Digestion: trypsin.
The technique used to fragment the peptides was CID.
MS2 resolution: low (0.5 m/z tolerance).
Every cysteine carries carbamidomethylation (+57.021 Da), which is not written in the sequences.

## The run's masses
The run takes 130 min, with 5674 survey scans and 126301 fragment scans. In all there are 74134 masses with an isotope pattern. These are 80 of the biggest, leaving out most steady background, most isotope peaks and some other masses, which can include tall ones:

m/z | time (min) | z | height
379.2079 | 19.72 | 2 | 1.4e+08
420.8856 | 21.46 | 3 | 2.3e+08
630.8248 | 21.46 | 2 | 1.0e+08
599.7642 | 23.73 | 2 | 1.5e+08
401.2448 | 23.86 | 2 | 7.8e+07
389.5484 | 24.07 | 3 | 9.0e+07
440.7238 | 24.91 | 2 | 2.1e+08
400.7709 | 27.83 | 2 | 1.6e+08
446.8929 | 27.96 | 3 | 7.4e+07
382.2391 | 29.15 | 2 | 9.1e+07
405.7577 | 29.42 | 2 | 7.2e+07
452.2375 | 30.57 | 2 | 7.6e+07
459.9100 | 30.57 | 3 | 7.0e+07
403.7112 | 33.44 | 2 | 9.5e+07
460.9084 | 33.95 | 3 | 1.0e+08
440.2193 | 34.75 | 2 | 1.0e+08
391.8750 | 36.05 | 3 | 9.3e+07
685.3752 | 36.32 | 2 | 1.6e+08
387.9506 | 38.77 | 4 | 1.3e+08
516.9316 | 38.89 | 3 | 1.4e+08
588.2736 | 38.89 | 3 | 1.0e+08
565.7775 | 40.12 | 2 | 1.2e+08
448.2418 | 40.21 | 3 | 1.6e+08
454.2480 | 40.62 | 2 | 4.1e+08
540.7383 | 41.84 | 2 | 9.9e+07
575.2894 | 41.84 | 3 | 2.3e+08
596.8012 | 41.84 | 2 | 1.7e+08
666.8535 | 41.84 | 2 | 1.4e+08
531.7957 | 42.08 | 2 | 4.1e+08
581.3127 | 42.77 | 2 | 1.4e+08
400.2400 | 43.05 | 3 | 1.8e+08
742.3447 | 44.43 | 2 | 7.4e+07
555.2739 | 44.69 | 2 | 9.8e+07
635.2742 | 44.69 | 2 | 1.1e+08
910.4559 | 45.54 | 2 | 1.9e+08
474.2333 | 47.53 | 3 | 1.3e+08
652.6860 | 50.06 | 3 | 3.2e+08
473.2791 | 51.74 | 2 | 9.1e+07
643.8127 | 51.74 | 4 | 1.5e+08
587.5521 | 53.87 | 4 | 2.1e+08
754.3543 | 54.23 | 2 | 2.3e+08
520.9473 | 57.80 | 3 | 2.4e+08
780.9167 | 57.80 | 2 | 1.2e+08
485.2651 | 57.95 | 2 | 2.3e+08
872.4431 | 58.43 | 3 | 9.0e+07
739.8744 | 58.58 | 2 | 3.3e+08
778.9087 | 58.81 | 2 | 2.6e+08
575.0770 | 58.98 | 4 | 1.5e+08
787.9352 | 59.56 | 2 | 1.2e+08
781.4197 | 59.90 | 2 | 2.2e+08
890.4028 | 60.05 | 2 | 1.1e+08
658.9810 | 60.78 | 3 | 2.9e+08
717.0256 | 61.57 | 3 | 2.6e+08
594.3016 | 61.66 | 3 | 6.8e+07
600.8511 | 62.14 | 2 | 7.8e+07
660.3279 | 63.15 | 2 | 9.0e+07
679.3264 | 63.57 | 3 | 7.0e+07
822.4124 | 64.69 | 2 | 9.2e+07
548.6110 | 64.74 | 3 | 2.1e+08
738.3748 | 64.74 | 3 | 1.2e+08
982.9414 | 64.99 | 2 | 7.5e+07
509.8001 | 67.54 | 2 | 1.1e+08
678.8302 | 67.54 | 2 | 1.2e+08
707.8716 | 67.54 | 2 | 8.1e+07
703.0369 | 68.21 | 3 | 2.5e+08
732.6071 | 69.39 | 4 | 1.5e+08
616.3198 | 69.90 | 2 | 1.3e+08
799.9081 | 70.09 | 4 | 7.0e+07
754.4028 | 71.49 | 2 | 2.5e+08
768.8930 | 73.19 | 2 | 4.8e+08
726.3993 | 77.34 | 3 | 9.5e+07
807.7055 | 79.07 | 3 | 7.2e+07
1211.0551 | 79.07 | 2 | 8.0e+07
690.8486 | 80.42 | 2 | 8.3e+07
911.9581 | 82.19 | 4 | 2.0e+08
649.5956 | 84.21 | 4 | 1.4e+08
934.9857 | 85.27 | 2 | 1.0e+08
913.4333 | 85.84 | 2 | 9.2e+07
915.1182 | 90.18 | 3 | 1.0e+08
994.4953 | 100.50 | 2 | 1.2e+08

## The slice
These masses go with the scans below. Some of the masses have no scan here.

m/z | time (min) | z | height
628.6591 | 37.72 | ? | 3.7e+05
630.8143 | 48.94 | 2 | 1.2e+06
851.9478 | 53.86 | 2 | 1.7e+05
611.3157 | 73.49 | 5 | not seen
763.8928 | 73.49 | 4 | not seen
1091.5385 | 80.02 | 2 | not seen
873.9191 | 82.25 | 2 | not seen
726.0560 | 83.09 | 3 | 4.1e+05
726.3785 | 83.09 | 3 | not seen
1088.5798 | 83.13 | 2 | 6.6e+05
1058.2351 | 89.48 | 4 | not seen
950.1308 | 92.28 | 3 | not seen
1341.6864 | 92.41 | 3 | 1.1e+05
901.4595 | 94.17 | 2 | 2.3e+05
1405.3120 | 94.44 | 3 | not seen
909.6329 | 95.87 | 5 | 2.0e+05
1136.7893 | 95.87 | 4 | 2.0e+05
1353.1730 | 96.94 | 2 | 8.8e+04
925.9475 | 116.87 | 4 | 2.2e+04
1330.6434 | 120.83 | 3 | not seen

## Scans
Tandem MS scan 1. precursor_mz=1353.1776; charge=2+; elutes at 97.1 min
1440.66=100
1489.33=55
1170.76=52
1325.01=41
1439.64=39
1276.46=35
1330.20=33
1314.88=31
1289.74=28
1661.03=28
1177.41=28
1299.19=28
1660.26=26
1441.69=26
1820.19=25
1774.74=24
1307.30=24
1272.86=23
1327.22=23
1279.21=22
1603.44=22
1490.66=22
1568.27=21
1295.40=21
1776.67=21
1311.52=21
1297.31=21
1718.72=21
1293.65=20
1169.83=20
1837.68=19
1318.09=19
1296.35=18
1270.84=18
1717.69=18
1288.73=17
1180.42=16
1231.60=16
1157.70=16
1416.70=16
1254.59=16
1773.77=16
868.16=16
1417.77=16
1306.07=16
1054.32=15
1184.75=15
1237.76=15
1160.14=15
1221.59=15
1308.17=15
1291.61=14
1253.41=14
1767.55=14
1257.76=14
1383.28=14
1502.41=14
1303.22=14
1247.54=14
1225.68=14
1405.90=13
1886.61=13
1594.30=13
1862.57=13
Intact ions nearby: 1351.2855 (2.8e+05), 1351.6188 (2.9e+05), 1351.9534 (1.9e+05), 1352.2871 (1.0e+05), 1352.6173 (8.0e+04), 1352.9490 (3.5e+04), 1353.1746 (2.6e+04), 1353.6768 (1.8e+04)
Interpreted peaks: nothing assigned
Ranking: no peptide assigned

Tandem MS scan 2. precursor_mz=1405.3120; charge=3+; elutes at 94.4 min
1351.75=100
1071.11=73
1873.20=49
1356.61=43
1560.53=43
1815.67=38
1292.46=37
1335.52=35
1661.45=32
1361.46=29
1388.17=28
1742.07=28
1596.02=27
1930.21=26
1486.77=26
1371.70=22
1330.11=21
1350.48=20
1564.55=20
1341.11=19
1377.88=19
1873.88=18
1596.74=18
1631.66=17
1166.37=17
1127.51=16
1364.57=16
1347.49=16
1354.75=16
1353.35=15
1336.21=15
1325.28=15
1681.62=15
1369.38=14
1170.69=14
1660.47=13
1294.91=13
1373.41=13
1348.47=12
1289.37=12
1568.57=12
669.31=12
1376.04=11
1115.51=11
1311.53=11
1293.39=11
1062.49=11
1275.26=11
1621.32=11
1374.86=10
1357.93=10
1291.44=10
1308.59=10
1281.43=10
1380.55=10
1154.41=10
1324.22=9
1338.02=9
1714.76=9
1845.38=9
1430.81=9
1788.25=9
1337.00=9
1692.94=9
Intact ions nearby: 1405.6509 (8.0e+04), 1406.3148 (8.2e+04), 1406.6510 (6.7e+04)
Interpreted peaks:
| m/z | ion |
|---|---|
| 669.31 | y5 |
| 1115.51 | y9 |
| 1071.11 | y18^2 |
| 1127.51 | y19^2 |
| 1292.46 | y22^2 |
| 1486.77 | y25^2 |
| 1560.53 | y26^2 |
| 1596.02 | y27^2 |
| 1660.47 | y28^2 |
| 1742.07 | y29^2 |
| 1815.67 | y30^2 |
| 1873.20 | y31^2 |
| 1631.66 | b13 |
| 1356.61 | y23^2 or b23^2 |
Ranking:
1. LNEIDFYEAFMEEPMTIPDKPNSEEEIVSFVEEHR (confidence 0.90)

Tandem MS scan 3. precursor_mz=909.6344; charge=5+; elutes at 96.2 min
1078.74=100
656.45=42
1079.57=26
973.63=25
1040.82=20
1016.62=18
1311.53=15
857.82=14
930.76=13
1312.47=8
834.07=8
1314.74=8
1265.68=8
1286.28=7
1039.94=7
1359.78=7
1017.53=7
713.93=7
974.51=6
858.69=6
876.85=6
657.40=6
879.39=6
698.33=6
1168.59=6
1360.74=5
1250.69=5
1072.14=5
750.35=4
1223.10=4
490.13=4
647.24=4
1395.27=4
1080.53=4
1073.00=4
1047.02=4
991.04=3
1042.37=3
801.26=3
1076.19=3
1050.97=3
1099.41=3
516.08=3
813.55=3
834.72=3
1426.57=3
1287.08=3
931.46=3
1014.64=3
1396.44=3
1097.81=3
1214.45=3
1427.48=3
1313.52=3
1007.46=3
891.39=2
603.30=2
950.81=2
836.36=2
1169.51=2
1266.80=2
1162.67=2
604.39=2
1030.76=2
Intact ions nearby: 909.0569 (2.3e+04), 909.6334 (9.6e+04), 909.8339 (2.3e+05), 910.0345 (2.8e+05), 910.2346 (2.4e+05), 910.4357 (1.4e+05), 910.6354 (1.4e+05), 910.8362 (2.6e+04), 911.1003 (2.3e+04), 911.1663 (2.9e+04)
Interpreted peaks:
| m/z | ion |
|---|---|
| 603.30 | y5 |
| 750.35 | y6 |
| 879.39 | y7 |
| 1214.45 | y10 |
| 1311.53 | y11 |
| 656.45 | y11^2 |
| 1426.57 | y12 |
| 1250.69 | b21^2 |
| 834.07 | b21^3 |
| 1286.28 | b22^2 |
| 857.82 | b22^3 |
| 1359.78 | b23^2 |
| 930.76 | b24^3 |
| 973.63 | b25^3 |
| 1016.62 | b26^3 |
| 1078.74 | b28^3 |
| 1312.47 | y11 isotope |
| 1427.48 | y12 isotope |
Ranking:
1. KLKPESMYETWEDDLDGIHIVAFAEEADPDGYEFLETLK (confidence 0.99)

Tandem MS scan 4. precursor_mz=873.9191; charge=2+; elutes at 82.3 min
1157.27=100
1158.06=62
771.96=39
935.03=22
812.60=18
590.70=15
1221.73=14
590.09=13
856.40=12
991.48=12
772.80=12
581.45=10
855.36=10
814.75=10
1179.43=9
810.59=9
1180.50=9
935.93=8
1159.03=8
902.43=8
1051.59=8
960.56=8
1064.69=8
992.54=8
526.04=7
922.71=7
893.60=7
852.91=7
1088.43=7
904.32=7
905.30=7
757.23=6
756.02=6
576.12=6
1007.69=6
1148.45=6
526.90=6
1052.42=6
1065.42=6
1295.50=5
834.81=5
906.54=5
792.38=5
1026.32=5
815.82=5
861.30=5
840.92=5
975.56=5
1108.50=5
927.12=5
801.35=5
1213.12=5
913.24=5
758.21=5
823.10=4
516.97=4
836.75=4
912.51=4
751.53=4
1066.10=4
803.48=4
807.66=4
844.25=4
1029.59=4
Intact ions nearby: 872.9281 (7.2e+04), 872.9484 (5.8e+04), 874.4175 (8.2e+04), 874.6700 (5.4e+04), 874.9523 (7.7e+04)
Interpreted peaks: nothing assigned
Ranking: none found

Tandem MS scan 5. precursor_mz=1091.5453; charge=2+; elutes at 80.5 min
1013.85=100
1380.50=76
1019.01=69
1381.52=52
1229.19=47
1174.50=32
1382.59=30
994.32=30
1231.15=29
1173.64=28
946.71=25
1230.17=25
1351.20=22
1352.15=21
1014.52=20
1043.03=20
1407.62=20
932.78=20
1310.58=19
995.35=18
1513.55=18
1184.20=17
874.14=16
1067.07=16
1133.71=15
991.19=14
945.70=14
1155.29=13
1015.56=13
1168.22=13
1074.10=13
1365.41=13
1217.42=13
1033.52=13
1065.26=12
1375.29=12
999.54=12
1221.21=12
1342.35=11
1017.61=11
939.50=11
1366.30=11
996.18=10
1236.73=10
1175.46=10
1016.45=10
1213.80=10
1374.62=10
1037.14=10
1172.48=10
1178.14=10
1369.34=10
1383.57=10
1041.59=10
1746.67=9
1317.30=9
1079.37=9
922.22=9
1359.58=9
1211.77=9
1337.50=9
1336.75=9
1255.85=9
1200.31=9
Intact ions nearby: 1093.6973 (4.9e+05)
Interpreted peaks:
| m/z | ion |
|---|---|
| 1513.55 | y13 |
Ranking:
1. LAWALIEDNCEALSYTAIK isolated at M+1 (confidence 0.30)
2. something else (confidence 0.70)

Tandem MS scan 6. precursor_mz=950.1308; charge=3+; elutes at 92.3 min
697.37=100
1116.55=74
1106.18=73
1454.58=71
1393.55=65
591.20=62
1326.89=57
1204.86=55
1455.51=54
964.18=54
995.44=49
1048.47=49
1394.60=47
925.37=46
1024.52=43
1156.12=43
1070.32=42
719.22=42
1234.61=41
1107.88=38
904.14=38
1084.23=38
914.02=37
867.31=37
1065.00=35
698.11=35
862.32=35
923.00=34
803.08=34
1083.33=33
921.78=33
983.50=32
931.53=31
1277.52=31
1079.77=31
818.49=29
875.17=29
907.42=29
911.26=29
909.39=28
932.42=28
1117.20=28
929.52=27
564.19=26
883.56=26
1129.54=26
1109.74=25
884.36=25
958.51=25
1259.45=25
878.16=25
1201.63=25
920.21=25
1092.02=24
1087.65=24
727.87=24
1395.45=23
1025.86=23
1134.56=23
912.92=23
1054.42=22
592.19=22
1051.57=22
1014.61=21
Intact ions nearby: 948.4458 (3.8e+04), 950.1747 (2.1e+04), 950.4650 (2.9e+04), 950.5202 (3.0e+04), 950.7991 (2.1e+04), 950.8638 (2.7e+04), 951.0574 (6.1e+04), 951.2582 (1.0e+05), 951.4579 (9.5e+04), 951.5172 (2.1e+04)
Interpreted peaks:
| m/z | ion |
|---|---|
| 591.20 | y5 |
| 719.22 | y6 |
| 818.49 | y7 |
| 1393.55 | y11 |
| 909.39 | y15^2 |
| 1083.33 | y18^2 |
| 883.56 | b8 |
| 1454.58 | b13 |
| 727.87 | b13^2 |
| 1065.00 | b18^2 |
| 592.19 | y5 isotope |
| 1394.60 | y11 isotope |
| 1455.51 | b13 isotope |
Ranking:
1. AYYN(+0.98)GISLFNNPVPYWEVQPATFR isolated at M+1 (confidence 0.50)
2. something else (confidence 0.50)

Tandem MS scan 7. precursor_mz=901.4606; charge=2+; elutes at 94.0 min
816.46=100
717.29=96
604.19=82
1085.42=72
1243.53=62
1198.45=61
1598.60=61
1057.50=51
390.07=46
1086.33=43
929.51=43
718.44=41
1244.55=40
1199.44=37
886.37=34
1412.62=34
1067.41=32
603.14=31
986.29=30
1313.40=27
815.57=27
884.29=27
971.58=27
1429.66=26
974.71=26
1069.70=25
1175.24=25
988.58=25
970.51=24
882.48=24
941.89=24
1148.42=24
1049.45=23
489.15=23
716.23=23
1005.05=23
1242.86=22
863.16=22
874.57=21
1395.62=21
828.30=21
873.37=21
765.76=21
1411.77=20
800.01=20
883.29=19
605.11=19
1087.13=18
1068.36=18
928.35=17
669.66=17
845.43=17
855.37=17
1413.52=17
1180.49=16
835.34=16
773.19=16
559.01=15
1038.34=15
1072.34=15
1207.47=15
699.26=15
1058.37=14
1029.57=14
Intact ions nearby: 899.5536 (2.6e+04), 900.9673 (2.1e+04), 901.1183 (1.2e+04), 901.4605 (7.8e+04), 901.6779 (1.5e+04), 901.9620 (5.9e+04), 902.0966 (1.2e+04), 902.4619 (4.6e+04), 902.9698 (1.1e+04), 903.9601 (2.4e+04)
Interpreted peaks:
| m/z | ion |
|---|---|
| 390.07 | y3 |
| 489.15 | y4 |
| 604.19 | y5 |
| 717.29 | y6 |
| 929.51 | y8 |
| 1057.50 | y9 |
| 1243.53 | y10 |
| 1429.66 | y12 |
| 559.01 | b6 |
| 986.29 | b9 |
| 1085.42 | b10 |
| 1198.45 | b11 |
| 1313.40 | b12 |
| 1412.62 | b13 |
| 1598.60 | b14 |
| 699.26 | y6-H2O |
| 1067.41 | b10-H2O |
| 1180.49 | b11-H2O |
| 1395.62 | b13-NH3 |
| 816.46 | y7 or y14^2 |
| 873.37 | b8 or y15^2 |
| 605.11 | y5 isotope |
| 718.44 | y6 isotope |
| 1058.37 | y9 isotope |
| 1086.33 | b10 isotope |
| 1199.44 | b11 isotope |
| 1244.55 | y10 isotope |
| 1413.52 | b13 isotope |
Ranking:
1. GLSDGEWQLVLN(+0.98)VWGK (confidence 0.98)

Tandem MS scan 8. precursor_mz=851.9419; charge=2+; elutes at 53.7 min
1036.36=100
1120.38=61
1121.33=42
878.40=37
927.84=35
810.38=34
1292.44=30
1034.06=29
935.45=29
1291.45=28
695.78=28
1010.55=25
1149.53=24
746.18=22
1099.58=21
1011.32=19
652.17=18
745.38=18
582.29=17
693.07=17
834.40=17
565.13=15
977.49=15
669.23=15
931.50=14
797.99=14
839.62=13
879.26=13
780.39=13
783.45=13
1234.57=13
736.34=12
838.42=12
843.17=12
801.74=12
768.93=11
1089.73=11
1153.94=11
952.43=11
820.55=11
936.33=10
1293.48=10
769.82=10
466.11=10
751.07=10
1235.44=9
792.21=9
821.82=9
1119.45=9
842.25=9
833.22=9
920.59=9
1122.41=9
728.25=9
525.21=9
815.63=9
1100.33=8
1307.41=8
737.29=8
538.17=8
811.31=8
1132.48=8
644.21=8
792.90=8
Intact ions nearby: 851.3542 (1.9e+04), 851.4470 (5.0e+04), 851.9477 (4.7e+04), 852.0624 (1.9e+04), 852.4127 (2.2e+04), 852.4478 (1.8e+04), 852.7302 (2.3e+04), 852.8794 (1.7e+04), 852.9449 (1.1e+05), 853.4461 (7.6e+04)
Interpreted peaks:
| m/z | ion |
|---|---|
| 582.29 | y6 |
| 669.23 | y7 |
| 952.43 | y10 |
| 1120.38 | y12 |
| 751.07 | b9 |
| 1234.57 | b14 |
| 565.13 | b7-H2O or y6-NH3 |
| 652.17 | a8 or y7-NH3 |
| 1235.44 | b14 isotope |
Ranking:
1. GQGPDGAPASVPSLPPGAK (confidence 0.90)

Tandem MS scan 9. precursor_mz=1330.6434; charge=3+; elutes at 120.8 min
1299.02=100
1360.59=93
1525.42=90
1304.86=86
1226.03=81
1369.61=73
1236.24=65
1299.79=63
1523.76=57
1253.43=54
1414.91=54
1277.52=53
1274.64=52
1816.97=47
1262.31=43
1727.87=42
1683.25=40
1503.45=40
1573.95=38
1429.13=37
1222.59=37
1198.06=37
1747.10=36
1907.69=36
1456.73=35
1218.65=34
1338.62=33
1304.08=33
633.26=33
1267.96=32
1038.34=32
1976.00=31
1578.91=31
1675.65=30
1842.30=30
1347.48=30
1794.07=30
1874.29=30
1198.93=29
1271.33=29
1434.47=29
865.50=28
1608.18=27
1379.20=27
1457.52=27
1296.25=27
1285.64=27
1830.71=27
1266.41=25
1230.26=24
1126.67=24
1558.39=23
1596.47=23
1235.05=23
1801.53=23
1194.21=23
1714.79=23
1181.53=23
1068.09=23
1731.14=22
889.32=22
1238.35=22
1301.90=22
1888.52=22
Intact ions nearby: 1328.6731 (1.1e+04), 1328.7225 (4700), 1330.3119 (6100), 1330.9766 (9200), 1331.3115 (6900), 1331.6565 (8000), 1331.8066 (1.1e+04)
Interpreted peaks:
| m/z | ion |
|---|---|
| 633.26 | y5 |
| 1038.34 | y8 |
| 1456.73 | y12 |
| 1360.59 | y26^2 |
| 1578.91 | y30^2 |
| 1675.65 | b15 |
| 1907.69 | b17 |
| 1267.96 | b25^2 |
| 1338.62 | b27^2 |
| 1727.87 | b33^2 |
| 1801.53 | b34^2 |
Ranking:
1. VFIIETMGGYCGYLATMAGLAAGADAAYIFEEPFTIR (confidence 0.60)
2. something else (confidence 0.40)

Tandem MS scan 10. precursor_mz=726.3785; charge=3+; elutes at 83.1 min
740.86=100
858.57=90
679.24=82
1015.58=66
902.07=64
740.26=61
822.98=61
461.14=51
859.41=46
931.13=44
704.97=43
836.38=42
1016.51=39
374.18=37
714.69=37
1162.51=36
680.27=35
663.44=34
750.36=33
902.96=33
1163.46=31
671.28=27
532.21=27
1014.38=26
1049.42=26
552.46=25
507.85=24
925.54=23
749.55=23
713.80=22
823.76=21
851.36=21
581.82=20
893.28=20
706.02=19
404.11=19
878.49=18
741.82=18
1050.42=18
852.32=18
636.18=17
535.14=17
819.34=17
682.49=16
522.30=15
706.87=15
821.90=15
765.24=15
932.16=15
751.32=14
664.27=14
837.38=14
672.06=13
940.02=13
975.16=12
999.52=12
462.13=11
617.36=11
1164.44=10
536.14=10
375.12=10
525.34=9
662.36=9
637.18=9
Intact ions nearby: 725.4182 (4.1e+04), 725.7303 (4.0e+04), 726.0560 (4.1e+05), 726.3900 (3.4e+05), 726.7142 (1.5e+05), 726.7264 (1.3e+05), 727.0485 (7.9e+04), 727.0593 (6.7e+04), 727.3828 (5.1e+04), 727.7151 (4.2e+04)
Interpreted peaks:
| m/z | ion |
|---|---|
| 374.18 | y3 |
| 461.14 | y4 |
| 532.21 | y5 |
| 679.24 | y6 |
| 750.36 | y7 |
| 851.36 | y8 |
| 1014.38 | y9 |
| 507.85 | y9^2 |
| 714.69 | y13^2 |
| 522.30 | b5 |
| 1049.42 | b10 |
| 525.34 | b10^2 |
| 1162.51 | b11 |
| 581.82 | b11^2 |
| 663.44 | b12^2 |
| 713.80 | b13^2 |
| 749.55 | b14^2 |
| 822.98 | b15^2 |
| 858.57 | b16^2 |
| 902.07 | b17^2 |
| 1015.58 | b19^2 |
| 704.97 | b13-H2O^2 |
| 740.26 | b14-H2O^2 |
| 375.12 | y3 isotope |
| 462.13 | y4 isotope |
| 680.27 | y6 isotope |
| 751.32 | y7 isotope |
| 1050.42 | b10 isotope |
| 1163.46 | b11 isotope |
Ranking:
1. IPVVLPEDEGIYTAFASNIK isolated at M+1 (confidence 0.90)

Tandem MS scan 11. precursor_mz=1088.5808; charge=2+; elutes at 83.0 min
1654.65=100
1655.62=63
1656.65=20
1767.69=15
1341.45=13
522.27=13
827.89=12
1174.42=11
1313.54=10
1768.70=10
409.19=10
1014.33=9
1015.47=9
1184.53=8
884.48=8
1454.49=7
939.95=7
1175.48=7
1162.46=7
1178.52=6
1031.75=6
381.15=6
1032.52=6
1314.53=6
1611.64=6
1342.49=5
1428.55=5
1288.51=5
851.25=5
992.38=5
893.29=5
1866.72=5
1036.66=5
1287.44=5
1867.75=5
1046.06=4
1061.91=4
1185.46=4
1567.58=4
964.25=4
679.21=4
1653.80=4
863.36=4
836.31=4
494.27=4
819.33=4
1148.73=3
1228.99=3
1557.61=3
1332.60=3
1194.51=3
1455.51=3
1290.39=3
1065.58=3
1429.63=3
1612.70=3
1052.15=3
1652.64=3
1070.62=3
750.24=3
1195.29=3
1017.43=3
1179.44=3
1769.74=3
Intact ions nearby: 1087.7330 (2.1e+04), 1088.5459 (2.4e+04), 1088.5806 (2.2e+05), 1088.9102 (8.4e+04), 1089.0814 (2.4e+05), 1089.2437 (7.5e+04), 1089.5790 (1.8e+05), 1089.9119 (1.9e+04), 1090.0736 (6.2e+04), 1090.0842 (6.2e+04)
Interpreted peaks:
| m/z | ion |
|---|---|
| 679.21 | y6 |
| 750.24 | y7 |
| 851.25 | y8 |
| 1014.33 | y9 |
| 1184.53 | y11 |
| 1313.54 | y12 |
| 1428.55 | y13 |
| 1557.61 | y14 |
| 1654.65 | y15 |
| 827.89 | y15^2 |
| 1767.69 | y16 |
| 884.48 | y16^2 |
| 1866.72 | y17 |
| 409.19 | b4 |
| 522.27 | b5 |
| 863.36 | b8 |
| 992.38 | b9 |
| 1162.46 | b11 |
| 381.15 | a4 |
| 494.27 | a5 |
| 1185.46 | y11 isotope |
| 1314.53 | y12 isotope |
| 1429.63 | y13 isotope |
| 1655.62 | y15 isotope |
| 1768.70 | y16 isotope |
| 1867.75 | y17 isotope |
Ranking:
1. IPVVLPEDEGIYTAFASNIK (confidence 0.99)

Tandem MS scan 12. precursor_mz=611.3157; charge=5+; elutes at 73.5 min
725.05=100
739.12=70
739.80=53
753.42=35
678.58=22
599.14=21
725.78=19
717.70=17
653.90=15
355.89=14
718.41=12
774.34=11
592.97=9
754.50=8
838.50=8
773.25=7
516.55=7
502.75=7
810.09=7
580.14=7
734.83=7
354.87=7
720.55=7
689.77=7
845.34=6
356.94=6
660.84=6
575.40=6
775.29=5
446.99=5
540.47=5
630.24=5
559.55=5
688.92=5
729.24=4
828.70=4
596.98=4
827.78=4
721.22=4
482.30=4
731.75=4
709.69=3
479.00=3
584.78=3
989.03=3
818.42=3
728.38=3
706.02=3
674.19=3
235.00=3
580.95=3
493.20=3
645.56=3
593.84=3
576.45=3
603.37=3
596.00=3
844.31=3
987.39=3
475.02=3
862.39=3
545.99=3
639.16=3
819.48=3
Interpreted peaks:
| m/z | ion |
|---|---|
| 630.24 | y5 |
| 729.24 | y6 |
| 717.70 | y13^2 |
| 774.34 | y14^2 |
| 592.97 | y16^3 |
| 753.42 | b13^2 |
| 653.90 | y11^2 or b18-H2O^3 |
Ranking:
1. VGWARPELRPDVELGADDLAYVFNGHR (confidence 0.98)

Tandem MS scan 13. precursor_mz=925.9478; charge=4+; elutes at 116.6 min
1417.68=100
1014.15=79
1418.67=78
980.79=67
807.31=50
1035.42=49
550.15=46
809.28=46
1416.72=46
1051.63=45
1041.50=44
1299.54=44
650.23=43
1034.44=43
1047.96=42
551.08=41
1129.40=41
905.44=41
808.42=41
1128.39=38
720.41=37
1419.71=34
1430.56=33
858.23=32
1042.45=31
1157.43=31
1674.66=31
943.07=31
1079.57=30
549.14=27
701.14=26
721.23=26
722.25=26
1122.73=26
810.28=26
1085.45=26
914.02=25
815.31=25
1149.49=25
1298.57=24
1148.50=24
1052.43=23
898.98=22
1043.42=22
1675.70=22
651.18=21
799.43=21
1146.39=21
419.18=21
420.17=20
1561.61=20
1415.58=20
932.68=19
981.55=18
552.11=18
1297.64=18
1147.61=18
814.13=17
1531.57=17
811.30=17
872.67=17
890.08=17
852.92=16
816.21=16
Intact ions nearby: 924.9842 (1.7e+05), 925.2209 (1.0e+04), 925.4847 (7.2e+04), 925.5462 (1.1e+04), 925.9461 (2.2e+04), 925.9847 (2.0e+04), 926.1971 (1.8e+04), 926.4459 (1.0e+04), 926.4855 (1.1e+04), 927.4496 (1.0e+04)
Interpreted peaks: nothing assigned
Ranking: unidentified

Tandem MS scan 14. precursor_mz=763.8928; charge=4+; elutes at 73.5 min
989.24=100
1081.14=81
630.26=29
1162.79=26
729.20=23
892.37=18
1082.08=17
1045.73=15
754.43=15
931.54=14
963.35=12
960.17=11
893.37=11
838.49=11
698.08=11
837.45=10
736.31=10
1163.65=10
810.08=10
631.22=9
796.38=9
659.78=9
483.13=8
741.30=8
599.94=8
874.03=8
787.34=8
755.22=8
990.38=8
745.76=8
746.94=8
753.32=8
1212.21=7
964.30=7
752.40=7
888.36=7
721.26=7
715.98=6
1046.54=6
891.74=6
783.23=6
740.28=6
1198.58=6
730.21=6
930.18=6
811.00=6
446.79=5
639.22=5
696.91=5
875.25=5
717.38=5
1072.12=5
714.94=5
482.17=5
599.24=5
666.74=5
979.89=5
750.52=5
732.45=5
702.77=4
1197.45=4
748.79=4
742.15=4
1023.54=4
Interpreted peaks:
| m/z | ion |
|---|---|
| 483.13 | y4 |
| 630.26 | y5 |
| 729.20 | y6 |
| 892.37 | y7 |
| 963.35 | y8 |
| 482.17 | y8^2 |
| 888.36 | y16^2 |
| 796.38 | b7 |
| 810.08 | b14^2 |
| 838.49 | b15^2 |
| 874.03 | b16^2 |
| 931.54 | b17^2 |
| 989.24 | b18^2 |
| 659.78 | b18^3 |
| 1045.73 | b19^2 |
| 1081.14 | b20^2 |
| 1162.79 | b21^2 |
| 1212.21 | b22^2 |
| 960.17 | b26^3 or y25-H2O^3 |
| 631.22 | y5 isotope |
| 730.21 | y6 isotope |
| 893.37 | y7 isotope |
| 964.30 | y8 isotope |
Ranking:
1. VGWARPELRPDVELGADDLAYVFNGHR (confidence 0.99)

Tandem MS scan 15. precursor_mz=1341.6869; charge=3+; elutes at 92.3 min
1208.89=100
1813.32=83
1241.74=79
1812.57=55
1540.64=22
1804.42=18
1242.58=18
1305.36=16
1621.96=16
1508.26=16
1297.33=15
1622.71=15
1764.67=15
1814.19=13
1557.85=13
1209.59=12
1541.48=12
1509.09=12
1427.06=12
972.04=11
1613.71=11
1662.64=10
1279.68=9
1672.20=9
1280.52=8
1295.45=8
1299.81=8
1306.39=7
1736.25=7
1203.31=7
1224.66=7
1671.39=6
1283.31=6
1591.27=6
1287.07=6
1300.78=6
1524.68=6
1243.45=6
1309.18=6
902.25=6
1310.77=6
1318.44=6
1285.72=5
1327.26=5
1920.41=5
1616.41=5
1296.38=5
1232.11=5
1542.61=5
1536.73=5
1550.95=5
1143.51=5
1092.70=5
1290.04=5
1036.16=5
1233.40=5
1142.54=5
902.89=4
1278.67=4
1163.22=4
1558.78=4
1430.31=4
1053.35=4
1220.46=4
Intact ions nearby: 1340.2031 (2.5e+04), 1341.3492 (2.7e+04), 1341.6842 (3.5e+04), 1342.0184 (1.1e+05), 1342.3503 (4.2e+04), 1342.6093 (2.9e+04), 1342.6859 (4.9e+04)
Interpreted peaks:
| m/z | ion |
|---|---|
| 1613.71 | y15 |
| 1036.16 | y19^2 |
| 1092.70 | y20^2 |
| 1241.74 | y23^2 |
| 1427.06 | y26^2 |
| 1508.26 | y27^2 |
| 1557.85 | y28^2 |
| 1621.96 | y29^2 |
| 1671.39 | y30^2 |
| 1812.57 | y33^2 |
| 1208.89 | y33^3 |
| 1299.81 | b12 |
| 1540.64 | b14 |
| 1300.78 | b12 isotope |
| 1541.48 | b14 isotope |
Ranking:
1. AIDVPGQVQVYELQPSNLEAEQPLQEIMGAVVADKDK isolated at M+1 (confidence 0.85)
2. something else (confidence 0.15)

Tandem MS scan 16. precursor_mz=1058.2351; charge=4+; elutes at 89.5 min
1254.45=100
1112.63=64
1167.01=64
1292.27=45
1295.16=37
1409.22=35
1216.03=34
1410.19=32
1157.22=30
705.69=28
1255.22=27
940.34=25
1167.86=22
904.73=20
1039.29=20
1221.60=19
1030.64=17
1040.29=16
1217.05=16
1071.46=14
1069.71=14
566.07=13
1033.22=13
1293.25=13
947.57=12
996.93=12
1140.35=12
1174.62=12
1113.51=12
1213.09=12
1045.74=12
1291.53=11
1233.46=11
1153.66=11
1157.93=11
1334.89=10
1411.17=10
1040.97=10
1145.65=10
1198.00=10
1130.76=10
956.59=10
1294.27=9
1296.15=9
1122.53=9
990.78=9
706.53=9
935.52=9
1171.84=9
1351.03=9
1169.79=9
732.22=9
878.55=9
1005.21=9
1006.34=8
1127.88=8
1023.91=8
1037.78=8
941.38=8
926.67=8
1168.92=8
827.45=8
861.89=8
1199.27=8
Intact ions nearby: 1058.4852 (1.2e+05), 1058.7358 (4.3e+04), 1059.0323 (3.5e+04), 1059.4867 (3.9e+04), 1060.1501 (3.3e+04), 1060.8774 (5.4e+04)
Interpreted peaks:
| m/z | ion |
|---|---|
| 1127.88 | y19^2 |
| 861.89 | y22^3 |
| 1069.71 | y27^3 |
| 1112.63 | y28^3 |
| 1167.01 | y29^3 |
| 1254.45 | y31^3 |
| 732.22 | b6 |
| 1045.74 | b17^2 |
| 1216.03 | b20^2 or y30^3 |
| 1292.27 | y22^2 or y32^3 |
Ranking:
1. LNEIDFYEAFM(+15.99)EEPMTIPDKPNSEEEIVSFVEEHR (confidence 0.85)
2. LNEIDFYEAFMEEPM(+15.99)TIPDKPNSEEEIVSFVEEHR (confidence 0.05)

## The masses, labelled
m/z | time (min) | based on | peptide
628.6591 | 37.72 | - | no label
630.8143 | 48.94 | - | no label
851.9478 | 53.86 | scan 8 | GQGPDGAPASVPSLPPGAK
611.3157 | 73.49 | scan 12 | VGWARPELRPDVELGADDLAYVFNGHR
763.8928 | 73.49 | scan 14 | VGWARPELRPDVELGADDLAYVFNGHR
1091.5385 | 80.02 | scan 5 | LAWALIEDNCEALSYTAIK isolated at M+1 (only a guess)
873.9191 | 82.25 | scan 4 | no label
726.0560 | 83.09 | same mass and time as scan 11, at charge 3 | IPVVLPEDEGIYTAFASNIK
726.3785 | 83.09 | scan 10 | IPVVLPEDEGIYTAFASNIK isolated at M+1
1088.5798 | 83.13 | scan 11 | IPVVLPEDEGIYTAFASNIK
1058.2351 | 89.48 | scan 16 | LNEIDFYEAFM(+15.99)EEPMTIPDKPNSEEEIVSFVEEHR (site uncertain)
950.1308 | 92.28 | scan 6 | AYYN(+0.98)GISLFNNPVPYWEVQPATFR isolated at M+1 (uncertain)
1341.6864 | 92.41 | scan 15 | AIDVPGQVQVYELQPSNLEAEQPLQEIMGAVVADKDK isolated at M+1
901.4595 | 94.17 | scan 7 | GLSDGEWQLVLN(+0.98)VWGK
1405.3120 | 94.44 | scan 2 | LNEIDFYEAFMEEPMTIPDKPNSEEEIVSFVEEHR
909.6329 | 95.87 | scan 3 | KLKPESMYETWEDDLDGIHIVAFAEEADPDGYEFLETLK
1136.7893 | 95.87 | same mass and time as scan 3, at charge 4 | KLKPESMYETWEDDLDGIHIVAFAEEADPDGYEFLETLK
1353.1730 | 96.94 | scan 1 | no label
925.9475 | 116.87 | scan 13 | no label
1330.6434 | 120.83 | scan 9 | VFIIETMGGYCGYLATMAGLAAGADAAYIFEEPFTIR (uncertain)